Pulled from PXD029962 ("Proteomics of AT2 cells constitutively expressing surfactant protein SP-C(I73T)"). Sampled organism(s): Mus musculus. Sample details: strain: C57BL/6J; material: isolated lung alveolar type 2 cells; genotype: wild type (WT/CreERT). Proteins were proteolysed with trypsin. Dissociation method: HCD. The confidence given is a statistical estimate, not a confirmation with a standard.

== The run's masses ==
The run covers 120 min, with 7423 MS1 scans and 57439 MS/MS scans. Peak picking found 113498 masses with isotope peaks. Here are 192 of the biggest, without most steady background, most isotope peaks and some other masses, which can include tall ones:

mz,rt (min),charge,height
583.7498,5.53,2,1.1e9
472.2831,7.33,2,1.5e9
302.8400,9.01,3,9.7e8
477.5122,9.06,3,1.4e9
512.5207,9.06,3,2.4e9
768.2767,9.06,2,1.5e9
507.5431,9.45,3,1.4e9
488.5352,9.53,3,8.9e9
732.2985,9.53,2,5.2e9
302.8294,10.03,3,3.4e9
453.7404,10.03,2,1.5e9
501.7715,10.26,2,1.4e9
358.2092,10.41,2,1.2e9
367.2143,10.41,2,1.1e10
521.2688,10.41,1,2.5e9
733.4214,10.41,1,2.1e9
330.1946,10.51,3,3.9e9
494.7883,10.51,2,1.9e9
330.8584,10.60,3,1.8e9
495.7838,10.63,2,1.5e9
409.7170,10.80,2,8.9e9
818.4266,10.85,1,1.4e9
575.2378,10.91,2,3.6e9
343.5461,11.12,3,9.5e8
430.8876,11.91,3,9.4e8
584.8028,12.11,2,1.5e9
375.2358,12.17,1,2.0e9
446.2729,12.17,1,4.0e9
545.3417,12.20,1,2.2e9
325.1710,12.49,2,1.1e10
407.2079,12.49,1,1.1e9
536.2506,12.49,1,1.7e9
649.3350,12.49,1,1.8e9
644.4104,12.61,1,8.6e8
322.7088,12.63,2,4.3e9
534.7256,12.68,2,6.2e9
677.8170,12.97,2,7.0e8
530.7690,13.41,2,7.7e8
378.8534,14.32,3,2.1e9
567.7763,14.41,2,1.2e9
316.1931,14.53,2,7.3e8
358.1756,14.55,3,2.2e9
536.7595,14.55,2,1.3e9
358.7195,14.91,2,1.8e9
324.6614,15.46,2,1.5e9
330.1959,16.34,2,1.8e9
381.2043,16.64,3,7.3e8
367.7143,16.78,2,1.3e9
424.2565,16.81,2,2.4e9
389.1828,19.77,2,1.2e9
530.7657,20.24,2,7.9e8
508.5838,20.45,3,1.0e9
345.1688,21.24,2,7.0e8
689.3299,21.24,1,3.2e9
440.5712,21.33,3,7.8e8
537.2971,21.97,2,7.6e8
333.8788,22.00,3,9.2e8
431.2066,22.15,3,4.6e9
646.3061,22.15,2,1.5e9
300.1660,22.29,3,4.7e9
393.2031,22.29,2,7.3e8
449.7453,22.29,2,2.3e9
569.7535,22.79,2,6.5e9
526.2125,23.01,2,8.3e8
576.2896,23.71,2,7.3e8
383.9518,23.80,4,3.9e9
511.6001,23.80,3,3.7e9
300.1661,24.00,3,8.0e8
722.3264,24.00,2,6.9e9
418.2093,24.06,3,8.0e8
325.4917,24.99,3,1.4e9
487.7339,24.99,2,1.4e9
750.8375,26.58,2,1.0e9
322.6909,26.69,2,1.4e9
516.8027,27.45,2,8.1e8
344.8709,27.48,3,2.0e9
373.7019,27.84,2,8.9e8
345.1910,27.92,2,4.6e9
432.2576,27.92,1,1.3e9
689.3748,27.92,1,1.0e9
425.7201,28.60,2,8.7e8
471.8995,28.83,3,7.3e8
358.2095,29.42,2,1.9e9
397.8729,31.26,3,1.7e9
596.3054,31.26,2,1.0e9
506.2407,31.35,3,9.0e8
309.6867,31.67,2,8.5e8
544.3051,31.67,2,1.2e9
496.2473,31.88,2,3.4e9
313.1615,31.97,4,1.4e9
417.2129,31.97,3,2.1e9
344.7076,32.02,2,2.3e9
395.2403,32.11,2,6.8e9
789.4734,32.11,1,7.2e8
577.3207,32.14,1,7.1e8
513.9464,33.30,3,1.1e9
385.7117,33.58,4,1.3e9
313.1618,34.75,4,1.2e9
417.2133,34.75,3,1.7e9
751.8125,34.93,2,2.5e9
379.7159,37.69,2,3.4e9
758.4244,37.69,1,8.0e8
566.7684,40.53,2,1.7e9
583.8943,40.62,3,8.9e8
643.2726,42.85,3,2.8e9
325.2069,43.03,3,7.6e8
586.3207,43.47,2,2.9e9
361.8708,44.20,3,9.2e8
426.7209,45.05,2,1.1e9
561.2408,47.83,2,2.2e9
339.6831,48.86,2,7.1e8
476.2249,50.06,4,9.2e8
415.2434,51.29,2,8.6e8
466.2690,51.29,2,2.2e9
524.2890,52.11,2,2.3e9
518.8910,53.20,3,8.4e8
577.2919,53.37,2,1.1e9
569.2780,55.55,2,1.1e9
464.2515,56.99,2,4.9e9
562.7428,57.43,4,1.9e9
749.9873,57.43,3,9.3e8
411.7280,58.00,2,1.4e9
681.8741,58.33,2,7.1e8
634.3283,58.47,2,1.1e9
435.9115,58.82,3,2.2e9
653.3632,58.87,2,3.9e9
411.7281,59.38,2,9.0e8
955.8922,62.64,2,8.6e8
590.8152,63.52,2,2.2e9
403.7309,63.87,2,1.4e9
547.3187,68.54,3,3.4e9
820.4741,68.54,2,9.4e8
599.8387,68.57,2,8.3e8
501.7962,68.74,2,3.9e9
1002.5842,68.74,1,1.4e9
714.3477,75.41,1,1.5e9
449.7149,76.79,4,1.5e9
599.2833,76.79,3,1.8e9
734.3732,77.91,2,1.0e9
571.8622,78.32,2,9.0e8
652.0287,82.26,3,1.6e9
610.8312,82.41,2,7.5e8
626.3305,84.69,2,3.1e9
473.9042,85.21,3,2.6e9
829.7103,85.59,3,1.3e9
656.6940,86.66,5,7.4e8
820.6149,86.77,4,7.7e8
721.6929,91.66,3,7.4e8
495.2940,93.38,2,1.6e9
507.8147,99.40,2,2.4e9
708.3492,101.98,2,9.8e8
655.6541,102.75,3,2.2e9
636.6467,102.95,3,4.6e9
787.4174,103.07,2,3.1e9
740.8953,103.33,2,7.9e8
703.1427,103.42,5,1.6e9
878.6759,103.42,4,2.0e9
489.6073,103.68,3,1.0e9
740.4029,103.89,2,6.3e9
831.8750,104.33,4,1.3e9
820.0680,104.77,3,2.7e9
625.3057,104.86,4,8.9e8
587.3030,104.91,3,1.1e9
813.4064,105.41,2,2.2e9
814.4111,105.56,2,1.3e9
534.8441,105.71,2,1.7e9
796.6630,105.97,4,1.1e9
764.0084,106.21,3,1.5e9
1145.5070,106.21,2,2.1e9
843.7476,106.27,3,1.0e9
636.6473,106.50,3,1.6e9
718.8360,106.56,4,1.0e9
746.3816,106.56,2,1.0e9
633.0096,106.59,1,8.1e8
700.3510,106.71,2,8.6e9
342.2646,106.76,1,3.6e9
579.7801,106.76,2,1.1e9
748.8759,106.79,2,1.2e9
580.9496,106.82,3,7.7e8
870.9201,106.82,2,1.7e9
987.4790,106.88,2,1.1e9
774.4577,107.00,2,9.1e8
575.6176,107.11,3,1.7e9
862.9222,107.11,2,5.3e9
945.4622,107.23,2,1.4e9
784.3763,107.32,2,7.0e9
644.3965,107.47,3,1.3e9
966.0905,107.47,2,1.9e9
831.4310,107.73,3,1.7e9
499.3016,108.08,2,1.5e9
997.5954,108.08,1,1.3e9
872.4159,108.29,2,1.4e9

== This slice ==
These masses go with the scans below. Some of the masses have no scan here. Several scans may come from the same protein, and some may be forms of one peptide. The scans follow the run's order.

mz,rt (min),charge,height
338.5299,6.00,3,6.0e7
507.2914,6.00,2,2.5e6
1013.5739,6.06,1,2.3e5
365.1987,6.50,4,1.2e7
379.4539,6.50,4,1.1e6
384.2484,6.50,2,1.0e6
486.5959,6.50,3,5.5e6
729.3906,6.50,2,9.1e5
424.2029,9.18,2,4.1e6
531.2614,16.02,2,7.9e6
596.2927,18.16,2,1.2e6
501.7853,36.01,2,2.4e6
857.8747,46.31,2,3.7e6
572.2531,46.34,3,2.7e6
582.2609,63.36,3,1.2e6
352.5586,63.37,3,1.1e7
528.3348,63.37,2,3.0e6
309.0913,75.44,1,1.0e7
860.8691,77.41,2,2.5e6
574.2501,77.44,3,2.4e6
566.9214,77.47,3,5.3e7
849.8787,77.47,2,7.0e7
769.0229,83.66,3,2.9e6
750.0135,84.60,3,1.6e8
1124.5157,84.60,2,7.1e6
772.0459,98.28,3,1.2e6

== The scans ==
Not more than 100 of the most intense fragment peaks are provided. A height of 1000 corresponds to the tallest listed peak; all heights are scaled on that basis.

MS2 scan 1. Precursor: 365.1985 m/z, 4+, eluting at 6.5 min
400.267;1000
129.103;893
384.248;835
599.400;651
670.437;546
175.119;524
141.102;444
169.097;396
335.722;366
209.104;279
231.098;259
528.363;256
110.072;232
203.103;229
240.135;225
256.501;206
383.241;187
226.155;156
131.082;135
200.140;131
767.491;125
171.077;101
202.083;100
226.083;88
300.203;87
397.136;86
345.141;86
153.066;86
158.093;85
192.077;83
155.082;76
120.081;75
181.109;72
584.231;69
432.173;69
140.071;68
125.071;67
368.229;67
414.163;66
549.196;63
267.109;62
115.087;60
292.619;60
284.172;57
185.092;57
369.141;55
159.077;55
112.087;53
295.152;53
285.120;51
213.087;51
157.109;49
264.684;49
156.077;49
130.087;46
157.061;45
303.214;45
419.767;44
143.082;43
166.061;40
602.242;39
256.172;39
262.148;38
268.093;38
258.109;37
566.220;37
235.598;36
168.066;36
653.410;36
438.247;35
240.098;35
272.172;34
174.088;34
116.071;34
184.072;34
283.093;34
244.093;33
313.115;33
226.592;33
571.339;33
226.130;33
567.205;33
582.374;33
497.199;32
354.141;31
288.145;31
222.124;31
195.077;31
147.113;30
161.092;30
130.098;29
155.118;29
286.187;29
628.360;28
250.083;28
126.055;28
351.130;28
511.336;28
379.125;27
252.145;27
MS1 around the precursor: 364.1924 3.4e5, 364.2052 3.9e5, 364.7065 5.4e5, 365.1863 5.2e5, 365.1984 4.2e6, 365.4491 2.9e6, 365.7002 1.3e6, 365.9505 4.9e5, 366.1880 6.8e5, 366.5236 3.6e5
Fragment assignments: 400.267 -> y3, 384.248 -> y7++, 599.400 -> y5, 670.437 -> y6, 175.119 -> y1, 141.102 -> int(AP-CO), 169.097 -> int(AP), 335.722 -> y6++, 231.098 -> b2, 528.363 -> y4, 203.103 -> a2, 240.135 -> int(APA), 256.501 -> y7+++, 383.241 -> y3-NH3, 226.155 -> int(KP), 131.082 -> int(SA-CO), 200.140 -> int(AK), 767.491 -> y7, 202.083 -> int(NS), 226.083 -> int(EN-H2O), 300.203 -> y5++, 345.141 -> b3, 158.093 -> y1-NH3, 432.173 -> b4, 368.229 -> int(PAAK), 414.163 -> b4-H2O, 115.087 -> int(AA-CO), 159.077 -> int(SA), 112.087 -> imm(R-NH3), 213.087 -> b2-H2O, 157.109 -> y1-H2O, 264.684 -> y4++, 303.214 -> y2, 419.767 -> y8++, 143.082 -> int(AA), 602.242 -> b6-H2O, 256.172 -> y4-NH3++, 653.410 -> y6-NH3, 174.088 -> int(NS-CO), 184.072 -> int(NS-H2O), 244.093 -> int(EN), 582.374 -> y5-NH3, 286.187 -> y2-NH3, 511.336 -> y4-NH3
Rank 1: TENSTSAPAAKPKR, 99%

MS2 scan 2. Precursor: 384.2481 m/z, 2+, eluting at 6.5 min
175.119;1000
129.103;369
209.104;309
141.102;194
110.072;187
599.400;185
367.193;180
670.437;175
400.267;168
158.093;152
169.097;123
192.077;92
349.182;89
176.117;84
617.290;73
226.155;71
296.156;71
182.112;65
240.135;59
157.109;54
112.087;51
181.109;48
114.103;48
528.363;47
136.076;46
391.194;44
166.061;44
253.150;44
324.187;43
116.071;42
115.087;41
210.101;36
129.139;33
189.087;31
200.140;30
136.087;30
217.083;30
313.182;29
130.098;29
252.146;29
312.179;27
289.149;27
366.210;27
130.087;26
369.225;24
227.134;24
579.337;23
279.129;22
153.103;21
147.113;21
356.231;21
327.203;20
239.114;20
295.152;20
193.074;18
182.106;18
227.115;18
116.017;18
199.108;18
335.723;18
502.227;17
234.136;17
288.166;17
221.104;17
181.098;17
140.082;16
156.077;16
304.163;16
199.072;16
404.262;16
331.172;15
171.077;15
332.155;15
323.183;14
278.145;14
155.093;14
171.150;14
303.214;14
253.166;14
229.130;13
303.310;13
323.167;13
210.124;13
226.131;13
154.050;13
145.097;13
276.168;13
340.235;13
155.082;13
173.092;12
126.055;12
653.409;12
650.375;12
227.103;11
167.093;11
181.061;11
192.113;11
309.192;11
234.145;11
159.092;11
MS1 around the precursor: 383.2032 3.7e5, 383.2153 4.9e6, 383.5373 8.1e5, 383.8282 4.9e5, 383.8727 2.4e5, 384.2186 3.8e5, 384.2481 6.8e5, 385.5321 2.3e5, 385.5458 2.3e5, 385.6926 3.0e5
Against scan 1, this peptide measures about 690.28 Da lighter. The two peak together, so the shorter may have broken off the longer in the ion source. The peaks in common include scan 1's y1, y2, y3, y4, y5, y6 and y6++.
Fragment assignments: 175.119 -> y1, 141.102 -> a2, 599.400 -> y5, 670.437 -> y6, 400.267 -> y3, 158.093 -> y1-NH3, 169.097 -> b2, 240.135 -> b3, 157.109 -> y1-H2O, 112.087 -> imm(R-NH3), 528.363 -> y4, 335.723 -> y6++, 303.214 -> y2, 653.409 -> y6-NH3
Rank 1: PAAKPKR, 99%

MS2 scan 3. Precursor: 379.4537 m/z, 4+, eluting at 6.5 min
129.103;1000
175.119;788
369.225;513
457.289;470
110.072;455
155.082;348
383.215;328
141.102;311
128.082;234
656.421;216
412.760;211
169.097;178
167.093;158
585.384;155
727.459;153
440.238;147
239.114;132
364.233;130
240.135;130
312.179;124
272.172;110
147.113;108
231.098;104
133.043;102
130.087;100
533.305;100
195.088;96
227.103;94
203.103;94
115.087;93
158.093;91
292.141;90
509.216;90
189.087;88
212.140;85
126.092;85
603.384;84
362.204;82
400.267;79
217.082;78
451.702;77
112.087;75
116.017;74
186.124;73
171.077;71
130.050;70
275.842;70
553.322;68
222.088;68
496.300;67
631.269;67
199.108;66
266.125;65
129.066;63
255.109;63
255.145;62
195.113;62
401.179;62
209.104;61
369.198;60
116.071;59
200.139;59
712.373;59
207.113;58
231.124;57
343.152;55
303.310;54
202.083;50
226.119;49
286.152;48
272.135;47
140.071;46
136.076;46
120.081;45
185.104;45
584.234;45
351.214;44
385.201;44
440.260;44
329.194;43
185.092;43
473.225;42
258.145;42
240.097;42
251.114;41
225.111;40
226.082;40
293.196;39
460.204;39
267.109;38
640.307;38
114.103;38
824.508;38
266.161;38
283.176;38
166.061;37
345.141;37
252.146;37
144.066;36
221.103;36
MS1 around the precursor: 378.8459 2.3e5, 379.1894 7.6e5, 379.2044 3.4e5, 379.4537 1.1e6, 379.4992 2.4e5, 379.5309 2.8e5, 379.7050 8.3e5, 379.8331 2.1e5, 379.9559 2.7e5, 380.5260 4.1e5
Compared with scan 1, this peptide measures about 57.02 Da heavier. The peaks in common include scan 1's b2, b3 and y1. Shifted by that mass, divided by the ion's charge: that scan's y3 to 457.289, y4 to 585.384, y4++ to 293.196, y5 to 656.421, y6 to 727.459.
Fragment assignments: 175.119 -> y1, 457.289 -> y3, 656.421 -> y5, 412.760 -> y7++, 585.384 -> y4, 727.459 -> y6, 364.233 -> y6++, 240.135 -> int(APA), 231.098 -> b2, 203.103 -> a2, 158.093 -> y1-NH3, 112.087 -> imm(R-NH3), 440.260 -> y3-NH3, 293.196 -> y4++, 824.508 -> y7, 345.141 -> b3
Rank 1: TENSTSAPAAKPK(cam)R, 70% or something unlisted, 30%

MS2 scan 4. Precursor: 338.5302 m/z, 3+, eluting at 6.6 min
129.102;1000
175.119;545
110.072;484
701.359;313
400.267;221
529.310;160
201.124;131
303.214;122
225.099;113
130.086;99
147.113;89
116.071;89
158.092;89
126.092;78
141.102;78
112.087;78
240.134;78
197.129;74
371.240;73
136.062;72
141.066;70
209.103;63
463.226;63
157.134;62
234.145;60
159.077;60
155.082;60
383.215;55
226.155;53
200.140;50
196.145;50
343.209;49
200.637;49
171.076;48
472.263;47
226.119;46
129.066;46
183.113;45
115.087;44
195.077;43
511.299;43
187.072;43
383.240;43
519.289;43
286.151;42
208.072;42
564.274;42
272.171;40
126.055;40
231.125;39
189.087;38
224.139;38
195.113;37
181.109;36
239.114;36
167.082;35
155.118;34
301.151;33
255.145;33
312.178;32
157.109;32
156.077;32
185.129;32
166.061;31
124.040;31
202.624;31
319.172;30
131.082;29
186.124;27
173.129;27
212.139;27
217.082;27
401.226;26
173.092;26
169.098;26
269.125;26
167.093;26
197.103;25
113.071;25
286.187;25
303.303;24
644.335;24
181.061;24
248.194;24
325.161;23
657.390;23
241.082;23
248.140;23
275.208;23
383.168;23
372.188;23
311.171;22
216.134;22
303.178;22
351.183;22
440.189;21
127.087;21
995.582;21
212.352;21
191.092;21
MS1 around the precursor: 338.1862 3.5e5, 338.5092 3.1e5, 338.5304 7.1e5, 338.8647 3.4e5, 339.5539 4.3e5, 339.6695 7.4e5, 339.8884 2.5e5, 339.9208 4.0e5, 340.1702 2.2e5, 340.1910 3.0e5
Fragment assignments: 175.119 -> y1, 701.359 -> y6, 400.267 -> y3, 529.310 -> y4, 303.214 -> y2, 158.092 -> y1-NH3, 112.087 -> imm(R-NH3), 157.134 -> a2, 200.637 -> y3++, 511.299 -> y4-H2O, 383.240 -> y3-NH3, 301.151 -> int(KGD), 157.109 -> y1-H2O, 185.129 -> b2, 286.187 -> y2-NH3, 644.335 -> y5, 372.188 -> int(AKGD), 351.183 -> y6++
Rank 1: LAKGDEPKR, 99%

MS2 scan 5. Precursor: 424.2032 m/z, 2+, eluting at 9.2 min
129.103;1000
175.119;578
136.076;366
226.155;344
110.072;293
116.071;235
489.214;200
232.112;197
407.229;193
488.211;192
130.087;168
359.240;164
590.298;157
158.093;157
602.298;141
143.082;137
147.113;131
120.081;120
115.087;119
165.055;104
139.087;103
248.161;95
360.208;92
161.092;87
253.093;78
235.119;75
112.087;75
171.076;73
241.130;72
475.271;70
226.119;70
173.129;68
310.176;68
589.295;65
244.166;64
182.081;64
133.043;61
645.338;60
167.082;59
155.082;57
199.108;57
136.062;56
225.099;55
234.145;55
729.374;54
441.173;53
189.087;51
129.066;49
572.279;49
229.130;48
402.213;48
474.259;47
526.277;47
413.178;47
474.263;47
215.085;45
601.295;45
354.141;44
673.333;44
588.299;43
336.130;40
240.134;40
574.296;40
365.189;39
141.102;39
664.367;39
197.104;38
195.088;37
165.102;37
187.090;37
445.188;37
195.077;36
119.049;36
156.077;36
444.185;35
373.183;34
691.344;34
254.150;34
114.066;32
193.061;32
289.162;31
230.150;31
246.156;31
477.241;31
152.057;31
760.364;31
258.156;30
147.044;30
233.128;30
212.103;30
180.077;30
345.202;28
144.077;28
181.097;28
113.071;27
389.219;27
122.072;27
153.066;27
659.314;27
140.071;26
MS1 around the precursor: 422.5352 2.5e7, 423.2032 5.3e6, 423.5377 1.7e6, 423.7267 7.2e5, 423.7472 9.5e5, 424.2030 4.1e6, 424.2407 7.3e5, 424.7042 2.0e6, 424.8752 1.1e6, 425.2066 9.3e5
Fragment assignments: 136.076 -> imm(Y), 110.072 -> imm(H), 407.229 -> y3, 161.092 -> a2, 171.076 -> b2-H2O, 310.176 -> y2, 182.081 -> y1, 441.173 -> b4, 189.087 -> b2, 526.277 -> y4-H2O, 413.178 -> a4, 760.364 -> y6, 389.219 -> y3-H2O, 659.314 -> y5
Rank 1: STDHPKY, 70% or something unlisted, 30%

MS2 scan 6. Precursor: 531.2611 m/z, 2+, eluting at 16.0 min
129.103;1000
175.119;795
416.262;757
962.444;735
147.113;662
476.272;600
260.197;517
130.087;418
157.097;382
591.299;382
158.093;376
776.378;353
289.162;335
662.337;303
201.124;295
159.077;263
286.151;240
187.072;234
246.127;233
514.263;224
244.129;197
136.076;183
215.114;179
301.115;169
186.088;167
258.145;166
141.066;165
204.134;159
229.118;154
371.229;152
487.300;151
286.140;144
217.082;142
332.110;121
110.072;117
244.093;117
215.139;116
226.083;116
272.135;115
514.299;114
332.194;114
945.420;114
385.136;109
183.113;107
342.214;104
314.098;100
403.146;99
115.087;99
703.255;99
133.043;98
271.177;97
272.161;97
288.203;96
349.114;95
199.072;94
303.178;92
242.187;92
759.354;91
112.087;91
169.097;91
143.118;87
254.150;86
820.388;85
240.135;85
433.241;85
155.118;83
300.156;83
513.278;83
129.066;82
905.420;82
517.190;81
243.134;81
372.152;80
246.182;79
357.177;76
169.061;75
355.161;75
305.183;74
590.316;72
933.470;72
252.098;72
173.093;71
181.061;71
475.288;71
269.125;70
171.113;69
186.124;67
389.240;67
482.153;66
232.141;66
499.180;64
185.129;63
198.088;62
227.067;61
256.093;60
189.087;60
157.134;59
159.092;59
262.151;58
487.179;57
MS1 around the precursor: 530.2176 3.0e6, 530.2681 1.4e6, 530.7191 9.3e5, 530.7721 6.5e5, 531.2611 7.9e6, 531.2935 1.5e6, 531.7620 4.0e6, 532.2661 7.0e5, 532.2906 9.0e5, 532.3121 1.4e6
Fragment assignments: 129.103 -> a2, 962.444 -> y9, 147.113 -> y1, 476.272 -> y4, 260.197 -> y2, 130.087 -> y1-NH3, 157.097 -> b2, 591.299 -> y5, 776.378 -> y7, 662.337 -> y6, 301.115 -> int(GEN), 258.145 -> a3, 371.229 -> y3-H2O, 286.140 -> b3, 332.110 -> int(DSQ(deam)), 945.420 -> y9-NH3, 314.098 -> int(DSQ(deam)-H2O), 403.146 -> int(ADSQ(deam)), 242.187 -> y2-H2O, 759.354 -> y7-NH3, 905.420 -> y8, 372.152 -> int(GENA), 389.240 -> y3
Rank 1: VGENADSQ(deam)IK, 99%

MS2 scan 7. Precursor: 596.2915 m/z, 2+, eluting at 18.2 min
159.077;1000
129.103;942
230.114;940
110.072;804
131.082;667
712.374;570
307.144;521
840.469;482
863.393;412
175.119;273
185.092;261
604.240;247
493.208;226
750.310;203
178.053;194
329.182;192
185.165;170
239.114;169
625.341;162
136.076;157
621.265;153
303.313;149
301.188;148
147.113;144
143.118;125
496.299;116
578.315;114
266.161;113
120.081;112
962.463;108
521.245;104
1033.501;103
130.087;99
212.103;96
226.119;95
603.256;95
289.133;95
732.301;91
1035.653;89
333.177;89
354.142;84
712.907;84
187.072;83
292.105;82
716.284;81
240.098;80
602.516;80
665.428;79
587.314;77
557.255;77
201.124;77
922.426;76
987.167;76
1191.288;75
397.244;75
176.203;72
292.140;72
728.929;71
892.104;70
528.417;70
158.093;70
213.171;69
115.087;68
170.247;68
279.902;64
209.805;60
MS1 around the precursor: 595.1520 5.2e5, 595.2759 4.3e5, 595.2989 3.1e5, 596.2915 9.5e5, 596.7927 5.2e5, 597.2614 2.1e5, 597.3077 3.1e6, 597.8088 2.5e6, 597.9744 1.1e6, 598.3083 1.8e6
Fragment assignments: 159.077 -> b2, 129.103 -> y1-H2O, 230.114 -> b3, 131.082 -> a2, 307.144 -> y2, 863.393 -> y7, 604.240 -> y5-NH3, 493.208 -> y4, 750.310 -> y6, 329.182 -> b4, 621.265 -> y5, 301.188 -> a4, 147.113 -> y1, 962.463 -> y8, 1033.501 -> y9, 130.087 -> y1-NH3, 212.103 -> b3-H2O, 603.256 -> y5-H2O, 289.133 -> y2-H2O, 732.301 -> y6-H2O, 187.072 -> int(GE)
Rank 1: SAAVIEQGEC(cam)K, 99%

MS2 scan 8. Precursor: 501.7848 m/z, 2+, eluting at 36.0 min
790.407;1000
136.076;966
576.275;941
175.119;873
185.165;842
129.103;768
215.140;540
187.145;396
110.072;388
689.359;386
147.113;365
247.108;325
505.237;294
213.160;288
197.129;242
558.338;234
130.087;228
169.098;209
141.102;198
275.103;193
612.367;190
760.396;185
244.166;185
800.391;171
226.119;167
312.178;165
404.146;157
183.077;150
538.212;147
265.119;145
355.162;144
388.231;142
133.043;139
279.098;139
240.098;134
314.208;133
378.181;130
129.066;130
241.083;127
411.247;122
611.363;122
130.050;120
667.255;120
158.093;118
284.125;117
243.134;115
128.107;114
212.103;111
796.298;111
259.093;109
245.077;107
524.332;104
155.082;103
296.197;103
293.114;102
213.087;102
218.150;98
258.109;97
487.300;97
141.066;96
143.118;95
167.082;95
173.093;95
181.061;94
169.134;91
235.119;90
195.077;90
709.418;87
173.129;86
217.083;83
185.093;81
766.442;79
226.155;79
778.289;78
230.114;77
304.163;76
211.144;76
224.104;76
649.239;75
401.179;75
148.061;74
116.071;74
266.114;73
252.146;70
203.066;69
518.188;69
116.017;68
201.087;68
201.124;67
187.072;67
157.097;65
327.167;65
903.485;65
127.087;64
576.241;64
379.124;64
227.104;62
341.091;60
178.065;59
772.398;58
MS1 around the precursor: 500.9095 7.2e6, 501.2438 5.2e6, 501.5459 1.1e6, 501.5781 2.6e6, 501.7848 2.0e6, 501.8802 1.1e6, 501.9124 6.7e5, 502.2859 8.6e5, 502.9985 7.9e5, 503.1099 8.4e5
Fragment assignments: 790.407 -> y7, 576.275 -> y5, 175.119 -> y1, 185.165 -> a2, 689.359 -> y6, 505.237 -> y4, 213.160 -> b2, 314.208 -> b3, 158.093 -> y1-NH3, 296.197 -> b3-H2O, 304.163 -> y2, 401.179 -> y3-NH3, 903.485 -> y8, 772.398 -> y7-H2O
Rank 1: VLTLASNER, 99%

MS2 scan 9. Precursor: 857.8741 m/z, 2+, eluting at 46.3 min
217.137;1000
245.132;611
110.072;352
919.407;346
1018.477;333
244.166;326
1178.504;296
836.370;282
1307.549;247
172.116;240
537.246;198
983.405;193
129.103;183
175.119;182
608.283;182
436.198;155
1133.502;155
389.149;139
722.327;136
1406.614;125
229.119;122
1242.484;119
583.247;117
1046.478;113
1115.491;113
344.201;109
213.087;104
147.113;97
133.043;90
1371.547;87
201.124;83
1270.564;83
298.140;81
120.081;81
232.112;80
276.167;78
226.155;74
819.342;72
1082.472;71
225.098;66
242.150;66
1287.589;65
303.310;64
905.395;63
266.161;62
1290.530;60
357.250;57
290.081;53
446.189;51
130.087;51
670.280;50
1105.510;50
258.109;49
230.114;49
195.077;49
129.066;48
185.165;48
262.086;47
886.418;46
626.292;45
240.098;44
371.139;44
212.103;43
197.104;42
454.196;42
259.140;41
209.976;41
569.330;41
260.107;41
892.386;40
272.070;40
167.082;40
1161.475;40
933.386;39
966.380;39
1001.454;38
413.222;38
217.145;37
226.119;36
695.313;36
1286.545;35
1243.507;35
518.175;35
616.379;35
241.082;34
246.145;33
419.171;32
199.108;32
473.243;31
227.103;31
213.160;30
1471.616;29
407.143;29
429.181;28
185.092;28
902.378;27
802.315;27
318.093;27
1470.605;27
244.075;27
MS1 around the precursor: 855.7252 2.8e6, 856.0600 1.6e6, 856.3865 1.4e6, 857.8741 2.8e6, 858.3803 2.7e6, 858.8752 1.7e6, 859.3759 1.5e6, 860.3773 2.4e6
Fragment assignments: 217.137 -> a2, 245.132 -> b2, 919.407 -> y8-CH4SO, 1018.477 -> y9-CH4SO, 1178.504 -> b10, 836.370 -> y7, 1307.549 -> y11-CH4SO, 537.246 -> y4, 983.405 -> y8, 175.119 -> y1, 608.283 -> y5, 436.198 -> y3, 389.149 -> int(VEC(cam)), 722.327 -> y6, 1406.614 -> y12-CH4SO, 344.201 -> b3, 133.043 -> imm(C(cam)), 1371.547 -> y11, 276.167 -> y2, 819.342 -> y7-NH3, 1082.472 -> y9, 371.139 -> int(VEC(cam)-H2O), 259.140 -> y2-NH3, 1161.475 -> b10-NH3, 966.380 -> y8-NH3, 419.171 -> y3-NH3, 473.243 -> b4, 1471.616 -> y12 iso1, 407.143 -> int(C(cam)VM(ox)), 1470.605 -> y12
Rank 1: MIVEC(cam)VM(ox)NNATC(cam)TR, 99%

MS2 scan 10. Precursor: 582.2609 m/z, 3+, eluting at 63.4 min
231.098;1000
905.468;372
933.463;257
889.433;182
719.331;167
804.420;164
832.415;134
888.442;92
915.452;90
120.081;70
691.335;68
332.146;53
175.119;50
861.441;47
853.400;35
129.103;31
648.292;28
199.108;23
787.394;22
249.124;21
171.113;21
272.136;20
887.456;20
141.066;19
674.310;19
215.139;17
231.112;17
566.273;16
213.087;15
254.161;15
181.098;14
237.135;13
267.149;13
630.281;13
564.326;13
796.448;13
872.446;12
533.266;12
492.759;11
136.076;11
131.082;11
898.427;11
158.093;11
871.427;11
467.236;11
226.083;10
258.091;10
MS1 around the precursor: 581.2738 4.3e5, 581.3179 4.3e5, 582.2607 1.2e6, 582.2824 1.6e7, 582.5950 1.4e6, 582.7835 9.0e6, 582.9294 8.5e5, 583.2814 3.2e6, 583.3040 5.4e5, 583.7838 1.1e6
Fragment assignments: 120.081 -> imm(F), 175.119 -> y1, 853.400 -> y6, 141.066 -> b2-H2O, 564.326 -> y4, 131.082 -> a2, 158.093 -> y1-NH3
Rank 1: GTEFENDVC(cam)EFNKR, 60% or something unlisted, 40%

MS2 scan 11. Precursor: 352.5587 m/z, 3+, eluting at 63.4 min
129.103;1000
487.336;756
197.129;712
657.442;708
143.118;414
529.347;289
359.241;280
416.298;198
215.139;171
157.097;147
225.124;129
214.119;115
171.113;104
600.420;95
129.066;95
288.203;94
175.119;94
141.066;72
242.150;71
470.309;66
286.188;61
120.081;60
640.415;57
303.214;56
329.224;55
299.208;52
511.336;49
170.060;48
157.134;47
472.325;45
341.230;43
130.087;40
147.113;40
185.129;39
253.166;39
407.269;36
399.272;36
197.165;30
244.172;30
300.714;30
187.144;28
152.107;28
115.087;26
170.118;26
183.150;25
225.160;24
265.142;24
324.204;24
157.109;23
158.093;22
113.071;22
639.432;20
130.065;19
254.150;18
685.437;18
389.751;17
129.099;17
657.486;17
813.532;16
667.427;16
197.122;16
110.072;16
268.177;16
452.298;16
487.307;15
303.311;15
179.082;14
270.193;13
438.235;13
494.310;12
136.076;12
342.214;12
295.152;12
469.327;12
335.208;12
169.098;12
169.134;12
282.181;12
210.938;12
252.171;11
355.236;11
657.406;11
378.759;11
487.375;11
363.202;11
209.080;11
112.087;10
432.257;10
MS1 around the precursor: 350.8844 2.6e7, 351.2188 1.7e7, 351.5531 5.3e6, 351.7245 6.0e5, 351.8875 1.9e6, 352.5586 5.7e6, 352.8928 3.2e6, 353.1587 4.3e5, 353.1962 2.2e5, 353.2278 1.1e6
Fragment assignments: 129.103 -> y1-H2O, 487.336 -> y4, 657.442 -> y6, 416.298 -> y3, 215.139 -> a2, 225.124 -> b2-H2O, 214.119 -> int(GVG), 600.420 -> y5, 242.150 -> int(GLA), 470.309 -> y4-NH3, 286.188 -> y2-NH3, 640.415 -> y6-NH3, 303.214 -> y2, 329.224 -> y6++, 341.230 -> int(ALR), 130.087 -> y1-NH3, 147.113 -> y1, 407.269 -> y8++, 399.272 -> y3-NH3, 244.172 -> y4++, 300.714 -> y5++, 813.532 -> y8, 438.235 -> b5-H2O, 469.327 -> y4-H2O, 355.236 -> int(GLAL), 378.759 -> y7++, 112.087 -> imm(R-NH3)
Rank 1: ELGVGLALRK, 99%

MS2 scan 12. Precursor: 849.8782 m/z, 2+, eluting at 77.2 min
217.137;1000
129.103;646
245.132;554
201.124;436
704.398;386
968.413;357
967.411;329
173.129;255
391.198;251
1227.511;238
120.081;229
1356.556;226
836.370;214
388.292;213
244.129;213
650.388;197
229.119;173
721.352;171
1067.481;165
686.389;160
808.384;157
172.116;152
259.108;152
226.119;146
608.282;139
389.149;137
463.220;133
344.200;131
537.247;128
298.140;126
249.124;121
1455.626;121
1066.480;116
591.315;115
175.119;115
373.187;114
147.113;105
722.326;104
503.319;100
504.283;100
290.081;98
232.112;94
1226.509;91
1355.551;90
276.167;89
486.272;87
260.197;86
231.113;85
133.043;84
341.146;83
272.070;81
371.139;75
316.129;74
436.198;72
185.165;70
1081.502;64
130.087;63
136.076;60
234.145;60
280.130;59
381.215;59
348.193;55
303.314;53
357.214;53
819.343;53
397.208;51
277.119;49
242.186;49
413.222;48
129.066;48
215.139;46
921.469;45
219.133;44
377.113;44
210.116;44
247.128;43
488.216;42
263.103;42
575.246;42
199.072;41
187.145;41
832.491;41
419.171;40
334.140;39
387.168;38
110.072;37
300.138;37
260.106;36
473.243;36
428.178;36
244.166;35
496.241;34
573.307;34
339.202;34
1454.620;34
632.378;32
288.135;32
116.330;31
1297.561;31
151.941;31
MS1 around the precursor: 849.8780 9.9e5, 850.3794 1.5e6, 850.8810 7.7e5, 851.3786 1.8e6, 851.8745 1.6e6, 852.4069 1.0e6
Relative to scan 9, the neutral mass is about 15.99 Da lighter. Recurring here: that scan's b4, y1, y2, y3, y4, y5, y6 and y7. Moved by the same mass: that scan's y8 to 967.411, y9 to 1066.480, y11 to 1355.551, y12 to 1454.620.
Fragment assignments: 217.137 -> a2, 245.132 -> b2, 968.413 -> y8 iso1, 967.411 -> y8, 836.370 -> y7, 608.282 -> y5, 389.149 -> int(VEC(cam)), 344.200 -> b3, 537.247 -> y4, 1066.480 -> y9, 175.119 -> y1, 722.326 -> y6, 1226.509 -> y10, 1355.551 -> y11, 276.167 -> y2, 133.043 -> imm(C(cam)), 371.139 -> int(VEC(cam)-H2O), 436.198 -> y3, 819.343 -> y7-NH3, 488.216 -> int(VEC(cam)V), 419.171 -> y3-NH3, 473.243 -> b4, 1454.620 -> y12
Rank 1: MIVEC(cam)VMNNATC(cam)TR, 99%

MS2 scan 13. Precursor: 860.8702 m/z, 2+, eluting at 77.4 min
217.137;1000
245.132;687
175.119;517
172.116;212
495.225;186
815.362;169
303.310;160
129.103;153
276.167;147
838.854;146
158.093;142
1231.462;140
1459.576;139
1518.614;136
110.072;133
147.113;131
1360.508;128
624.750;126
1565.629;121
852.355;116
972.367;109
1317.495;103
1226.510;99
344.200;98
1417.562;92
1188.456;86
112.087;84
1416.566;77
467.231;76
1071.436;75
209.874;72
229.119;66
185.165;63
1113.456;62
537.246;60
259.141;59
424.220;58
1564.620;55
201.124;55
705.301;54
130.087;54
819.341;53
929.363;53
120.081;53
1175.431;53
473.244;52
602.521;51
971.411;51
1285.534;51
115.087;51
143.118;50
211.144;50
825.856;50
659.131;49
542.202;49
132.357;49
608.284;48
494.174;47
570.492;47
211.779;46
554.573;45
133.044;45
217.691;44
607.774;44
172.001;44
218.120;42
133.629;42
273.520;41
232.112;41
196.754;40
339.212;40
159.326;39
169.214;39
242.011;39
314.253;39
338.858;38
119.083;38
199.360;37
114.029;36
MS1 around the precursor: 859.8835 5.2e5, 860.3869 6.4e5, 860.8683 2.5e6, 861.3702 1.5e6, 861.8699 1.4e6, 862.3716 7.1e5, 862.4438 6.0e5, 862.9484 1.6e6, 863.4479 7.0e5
Relative to scan 12, this peptide measures about 21.98 Da heavier. Recurring here: scan 12's b2, b3, y1, y2, y4, y5 and y10. Shifted by that mass: scan 12's b4 to 495.225.
Fragment assignments: 217.137 -> a2, 245.132 -> b2, 175.119 -> y1, 495.225 -> b4, 276.167 -> y2, 158.093 -> y1-NH3, 1459.576 -> y12-NH3, 1360.508 -> y11-NH3, 852.355 -> parent-NH3++, 1226.510 -> y10, 344.200 -> b3, 112.087 -> imm(R-NH3), 467.231 -> a4, 1113.456 -> b9, 537.246 -> y4, 259.141 -> y2-NH3, 705.301 -> y6-NH3, 819.341 -> y7-NH3, 1285.534 -> b11, 608.284 -> y5, 133.044 -> imm(C(cam))
Rank 1: MIVEC(cam)VMNNATC(cam)TR + a sodium ion in place of a proton (+21.982 Da) (site open), 90%

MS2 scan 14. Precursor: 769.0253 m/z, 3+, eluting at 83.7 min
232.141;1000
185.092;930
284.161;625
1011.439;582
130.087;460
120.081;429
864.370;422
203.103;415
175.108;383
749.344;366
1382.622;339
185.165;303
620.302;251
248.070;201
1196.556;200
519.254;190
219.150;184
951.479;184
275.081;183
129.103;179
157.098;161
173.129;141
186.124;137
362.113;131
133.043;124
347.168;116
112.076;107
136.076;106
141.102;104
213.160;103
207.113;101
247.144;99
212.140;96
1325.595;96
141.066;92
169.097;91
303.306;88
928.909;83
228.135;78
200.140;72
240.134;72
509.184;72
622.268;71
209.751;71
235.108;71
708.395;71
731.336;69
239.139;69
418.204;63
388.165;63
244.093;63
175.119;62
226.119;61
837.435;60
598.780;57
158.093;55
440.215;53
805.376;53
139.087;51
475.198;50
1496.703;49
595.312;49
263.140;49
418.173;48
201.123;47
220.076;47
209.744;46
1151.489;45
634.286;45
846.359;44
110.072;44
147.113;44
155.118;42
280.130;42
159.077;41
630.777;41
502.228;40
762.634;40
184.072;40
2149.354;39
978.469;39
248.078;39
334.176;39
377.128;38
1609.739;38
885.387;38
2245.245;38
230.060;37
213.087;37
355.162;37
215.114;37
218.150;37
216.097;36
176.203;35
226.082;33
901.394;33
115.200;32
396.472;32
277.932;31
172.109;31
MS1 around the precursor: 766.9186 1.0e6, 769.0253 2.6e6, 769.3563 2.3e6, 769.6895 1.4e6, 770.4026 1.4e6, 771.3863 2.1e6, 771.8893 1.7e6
Fragment assignments: 232.141 -> y2, 185.092 -> b2-H2O, 284.161 -> b3-H2O, 1011.439 -> y9, 120.081 -> imm(F), 864.370 -> y8, 203.103 -> b2, 175.108 -> a2, 749.344 -> y7, 1382.622 -> y12, 620.302 -> y6, 248.070 -> int(SC(cam)), 1196.556 -> y10, 519.254 -> y5, 219.150 -> int(VF-CO), 275.081 -> int(C(cam)N), 173.129 -> int(TV-CO), 362.113 -> int(SC(cam)N), 133.043 -> imm(C(cam)), 347.168 -> y3, 207.113 -> int(FS-CO), 247.144 -> int(VF), 1325.595 -> y11, 928.909 -> y16++, 228.135 -> int(NL), 200.140 -> int(NL-CO), 509.184 -> int(FSC(cam)N), 235.108 -> int(FS), 731.336 -> y7-H2O, 418.204 -> y4, 388.165 -> int(C(cam)NL), 244.093 -> int(ADG), 175.119 -> y1, 598.780 -> y10++, 158.093 -> y1-NH3, 805.376 -> y14++, 475.198 -> int(SC(cam)NL), 201.123 -> int(TV), 220.076 -> int(SC(cam)-CO), 846.359 -> y8-H2O, 502.228 -> y5-NH3, 334.176 -> int(VFS), 1609.739 -> y14, 885.387 -> y15++, 230.060 -> int(SC(cam)-H2O), 215.114 -> y2-NH3
Rank 1: TTVFSC(cam)NLGEK(cam)FDETTADGR, 90%

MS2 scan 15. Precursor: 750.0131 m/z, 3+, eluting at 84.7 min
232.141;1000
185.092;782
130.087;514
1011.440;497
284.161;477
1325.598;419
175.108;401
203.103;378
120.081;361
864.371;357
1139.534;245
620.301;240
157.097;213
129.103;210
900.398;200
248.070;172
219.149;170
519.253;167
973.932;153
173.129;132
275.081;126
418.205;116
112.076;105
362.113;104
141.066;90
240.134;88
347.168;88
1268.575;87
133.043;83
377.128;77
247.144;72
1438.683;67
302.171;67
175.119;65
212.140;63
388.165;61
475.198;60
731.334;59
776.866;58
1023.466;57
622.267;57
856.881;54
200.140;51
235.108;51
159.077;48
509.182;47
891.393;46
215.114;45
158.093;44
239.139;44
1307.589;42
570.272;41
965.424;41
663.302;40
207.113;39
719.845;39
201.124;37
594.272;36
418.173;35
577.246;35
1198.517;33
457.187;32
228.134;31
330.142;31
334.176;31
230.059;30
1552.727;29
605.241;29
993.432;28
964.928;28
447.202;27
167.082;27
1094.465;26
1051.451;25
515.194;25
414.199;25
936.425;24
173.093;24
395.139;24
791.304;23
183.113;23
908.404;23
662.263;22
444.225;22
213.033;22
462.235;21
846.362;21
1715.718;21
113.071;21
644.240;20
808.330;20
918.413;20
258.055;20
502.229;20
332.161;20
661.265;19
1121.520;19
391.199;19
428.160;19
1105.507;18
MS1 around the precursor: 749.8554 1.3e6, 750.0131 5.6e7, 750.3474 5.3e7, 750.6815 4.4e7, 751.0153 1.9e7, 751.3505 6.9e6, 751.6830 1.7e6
Relative to scan 14, this peptide measures about 57.04 Da lighter. Shared peaks include scan 14's y1, y2, y3, y4, y5, y6, y8 and y9. Shifted by that mass, divided by the ion's charge: scan 14's y10 to 1139.534, y10++ to 570.272, y11 to 1268.575, y12 to 1325.598, y14 to 1552.727.
Fragment assignments: 232.141 -> y2, 185.092 -> b2-H2O, 1011.440 -> y9, 284.161 -> b3-H2O, 1325.598 -> y12, 175.108 -> a2, 203.103 -> b2, 120.081 -> imm(F), 864.371 -> y8, 1139.534 -> y10, 620.301 -> y6, 900.398 -> y16++, 248.070 -> int(SC(cam)), 219.149 -> int(VF-CO), 519.253 -> y5, 973.932 -> y17++, 173.129 -> int(TV-CO), 275.081 -> int(C(cam)N), 418.205 -> y4, 362.113 -> int(SC(cam)N), 347.168 -> y3, 1268.575 -> y11, 133.043 -> imm(C(cam)), 377.128 -> int(FSC(cam)-H2O), 247.144 -> int(VF), 1438.683 -> y13, 302.171 -> b3, 175.119 -> y1, 388.165 -> int(C(cam)NL), 475.198 -> int(SC(cam)NL), 731.334 -> y7-H2O, 776.866 -> y14++, 1023.466 -> y18++, 856.881 -> y15++, 200.140 -> int(NL-CO), 235.108 -> int(FS), 509.182 -> int(FSC(cam)N), 891.393 -> y16-H2O++, 215.114 -> y2-NH3, 158.093 -> y1-NH3, 1307.589 -> y12-H2O, 570.272 -> y10++, 965.424 -> y17-NH3++, 663.302 -> y12++, 207.113 -> int(FS-CO), 719.845 -> y13++, 201.124 -> int(TV), 228.134 -> int(NL), 330.142 -> y3-NH3, 334.176 -> int(VFS), 230.059 -> int(SC(cam)-H2O), 1552.727 -> y14, 993.432 -> y9-H2O, 964.928 -> y17-H2O++, 414.199 -> int(NLGE), 173.093 -> int(TA), 395.139 -> int(FSC(cam)), 183.113 -> int(TV-H2O), 462.235 -> int(GEKF), 846.362 -> y8-H2O, 502.229 -> y5-NH3, 1121.520 -> y10-H2O, 391.199 -> int(KFD)
Rank 1: TTVFSC(cam)NLGEKFDETTADGR, 99%

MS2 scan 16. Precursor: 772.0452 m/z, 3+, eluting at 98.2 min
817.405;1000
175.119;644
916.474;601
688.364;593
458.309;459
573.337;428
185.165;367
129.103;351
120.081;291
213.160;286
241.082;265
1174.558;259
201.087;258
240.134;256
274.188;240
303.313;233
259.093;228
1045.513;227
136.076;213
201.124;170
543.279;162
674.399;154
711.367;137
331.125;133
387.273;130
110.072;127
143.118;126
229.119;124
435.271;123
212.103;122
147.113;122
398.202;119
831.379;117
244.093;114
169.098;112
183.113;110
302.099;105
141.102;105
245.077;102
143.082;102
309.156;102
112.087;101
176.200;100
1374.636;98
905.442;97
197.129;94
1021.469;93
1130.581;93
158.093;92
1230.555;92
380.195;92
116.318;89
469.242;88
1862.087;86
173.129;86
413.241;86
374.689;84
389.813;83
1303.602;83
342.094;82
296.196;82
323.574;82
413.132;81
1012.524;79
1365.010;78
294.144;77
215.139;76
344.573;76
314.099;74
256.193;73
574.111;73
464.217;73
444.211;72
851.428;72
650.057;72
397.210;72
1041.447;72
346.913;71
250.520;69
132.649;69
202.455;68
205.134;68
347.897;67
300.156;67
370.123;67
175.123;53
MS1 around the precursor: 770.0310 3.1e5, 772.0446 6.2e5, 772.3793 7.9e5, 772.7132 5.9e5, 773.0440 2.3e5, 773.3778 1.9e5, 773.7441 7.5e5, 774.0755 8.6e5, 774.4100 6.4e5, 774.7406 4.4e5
Fragment assignments: 817.405 -> y7, 175.119 -> y1, 916.474 -> y8, 688.364 -> y6, 458.309 -> y4, 573.337 -> y5, 185.165 -> a2, 213.160 -> b2, 241.082 -> int(EE-H2O), 1174.558 -> y10, 201.087 -> int(AE), 240.134 -> int(PAA), 274.188 -> y2, 259.093 -> int(EE), 1045.513 -> y9, 201.124 -> int(LS), 543.279 -> b5, 711.367 -> b7, 331.125 -> int(SNE), 387.273 -> y3, 229.119 -> int(EV), 398.202 -> int(PAASA), 244.093 -> int(NE), 169.098 -> int(PA), 183.113 -> int(LS-H2O), 302.099 -> int(DDA), 141.102 -> int(PA-CO), 245.077 -> int(ED), 143.082 -> int(AA), 112.087 -> imm(R-NH3), 1374.636 -> y12, 158.093 -> y1-NH3, 469.242 -> int(PAASAA), 173.129 -> int(LS-CO), 1303.602 -> y11, 444.211 -> int(LSNE), 851.428 -> b9-H2O, 397.210 -> b4-NH3, 300.156 -> int(DAL)
Rank 1: VLSNEPAASAAEEEVEDDALVR, 99%

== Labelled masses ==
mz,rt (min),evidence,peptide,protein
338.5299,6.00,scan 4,LAKGDEPKR,H1-0
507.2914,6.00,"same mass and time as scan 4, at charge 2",LAKGDEPKR,H1-0
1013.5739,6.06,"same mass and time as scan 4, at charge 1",LAKGDEPKR,H1-0
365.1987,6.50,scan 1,TENSTSAPAAKPKR,H1-0
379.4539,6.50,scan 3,TENSTSAPAAKPK(cam)R (uncertain),"H1-0, if the peptide is right"
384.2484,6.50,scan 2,PAAKPKR,H1-0
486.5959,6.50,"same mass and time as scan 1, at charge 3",TENSTSAPAAKPKR,H1-0
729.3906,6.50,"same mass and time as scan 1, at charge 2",TENSTSAPAAKPKR,H1-0
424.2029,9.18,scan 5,STDHPKY (uncertain),"H1-0, if the peptide is right"
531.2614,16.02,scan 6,VGENADSQ(deam)IK,H1-0
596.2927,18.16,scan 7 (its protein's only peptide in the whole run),SAAVIEQGEC(cam)K,Phip (rests on one peptide)
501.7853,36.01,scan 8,VLTLASNER,Dnah9
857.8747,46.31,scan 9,MIVEC(cam)VM(ox)NNATC(cam)TR,Fabp5
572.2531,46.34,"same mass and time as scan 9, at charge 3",MIVEC(cam)VM(ox)NNATC(cam)TR,Fabp5
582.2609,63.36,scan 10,GTEFENDVC(cam)EFNKR (uncertain),"Dnah9, if the peptide is right"
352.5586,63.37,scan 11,ELGVGLALRK,Fabp5
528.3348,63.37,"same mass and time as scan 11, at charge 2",ELGVGLALRK,Fabp5
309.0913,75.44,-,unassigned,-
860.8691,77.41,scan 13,MIVEC(cam)VMNNATC(cam)TR + a sodium ion in place of a proton (+21.982 Da) (site open),Fabp5
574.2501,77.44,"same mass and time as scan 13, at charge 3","MIVEC(cam)VMNNATC(cam)TR and a sodium ion in place of a proton (+21.982 Da), position not fixed by the fragments",Fabp5
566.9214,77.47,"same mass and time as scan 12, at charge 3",MIVEC(cam)VMNNATC(cam)TR,Fabp5
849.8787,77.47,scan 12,MIVEC(cam)VMNNATC(cam)TR,Fabp5
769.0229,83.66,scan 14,TTVFSC(cam)NLGEK(cam)FDETTADGR,Fabp5
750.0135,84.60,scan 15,TTVFSC(cam)NLGEKFDETTADGR,Fabp5
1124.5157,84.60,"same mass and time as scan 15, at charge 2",TTVFSC(cam)NLGEKFDETTADGR,Fabp5
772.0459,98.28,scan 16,VLSNEPAASAAEEEVEDDALVR,Tbcd

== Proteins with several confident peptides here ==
- Scans 1, 2, 4 and 6: 4 peptides of Histone H1.0 (H1-0, P10922). These scans cover residues 2-15, 60-69 and 95-103 of its 194 residues. Scans 3 and 5 may belong here too.
- Scans 9, 11, 12, 13, 14 and 15: 3 peptides of Fatty acid-binding protein 5 (Fabp5, Q05816). These scans cover residues 25-34, 62-81 and 116-129 of its 135 residues.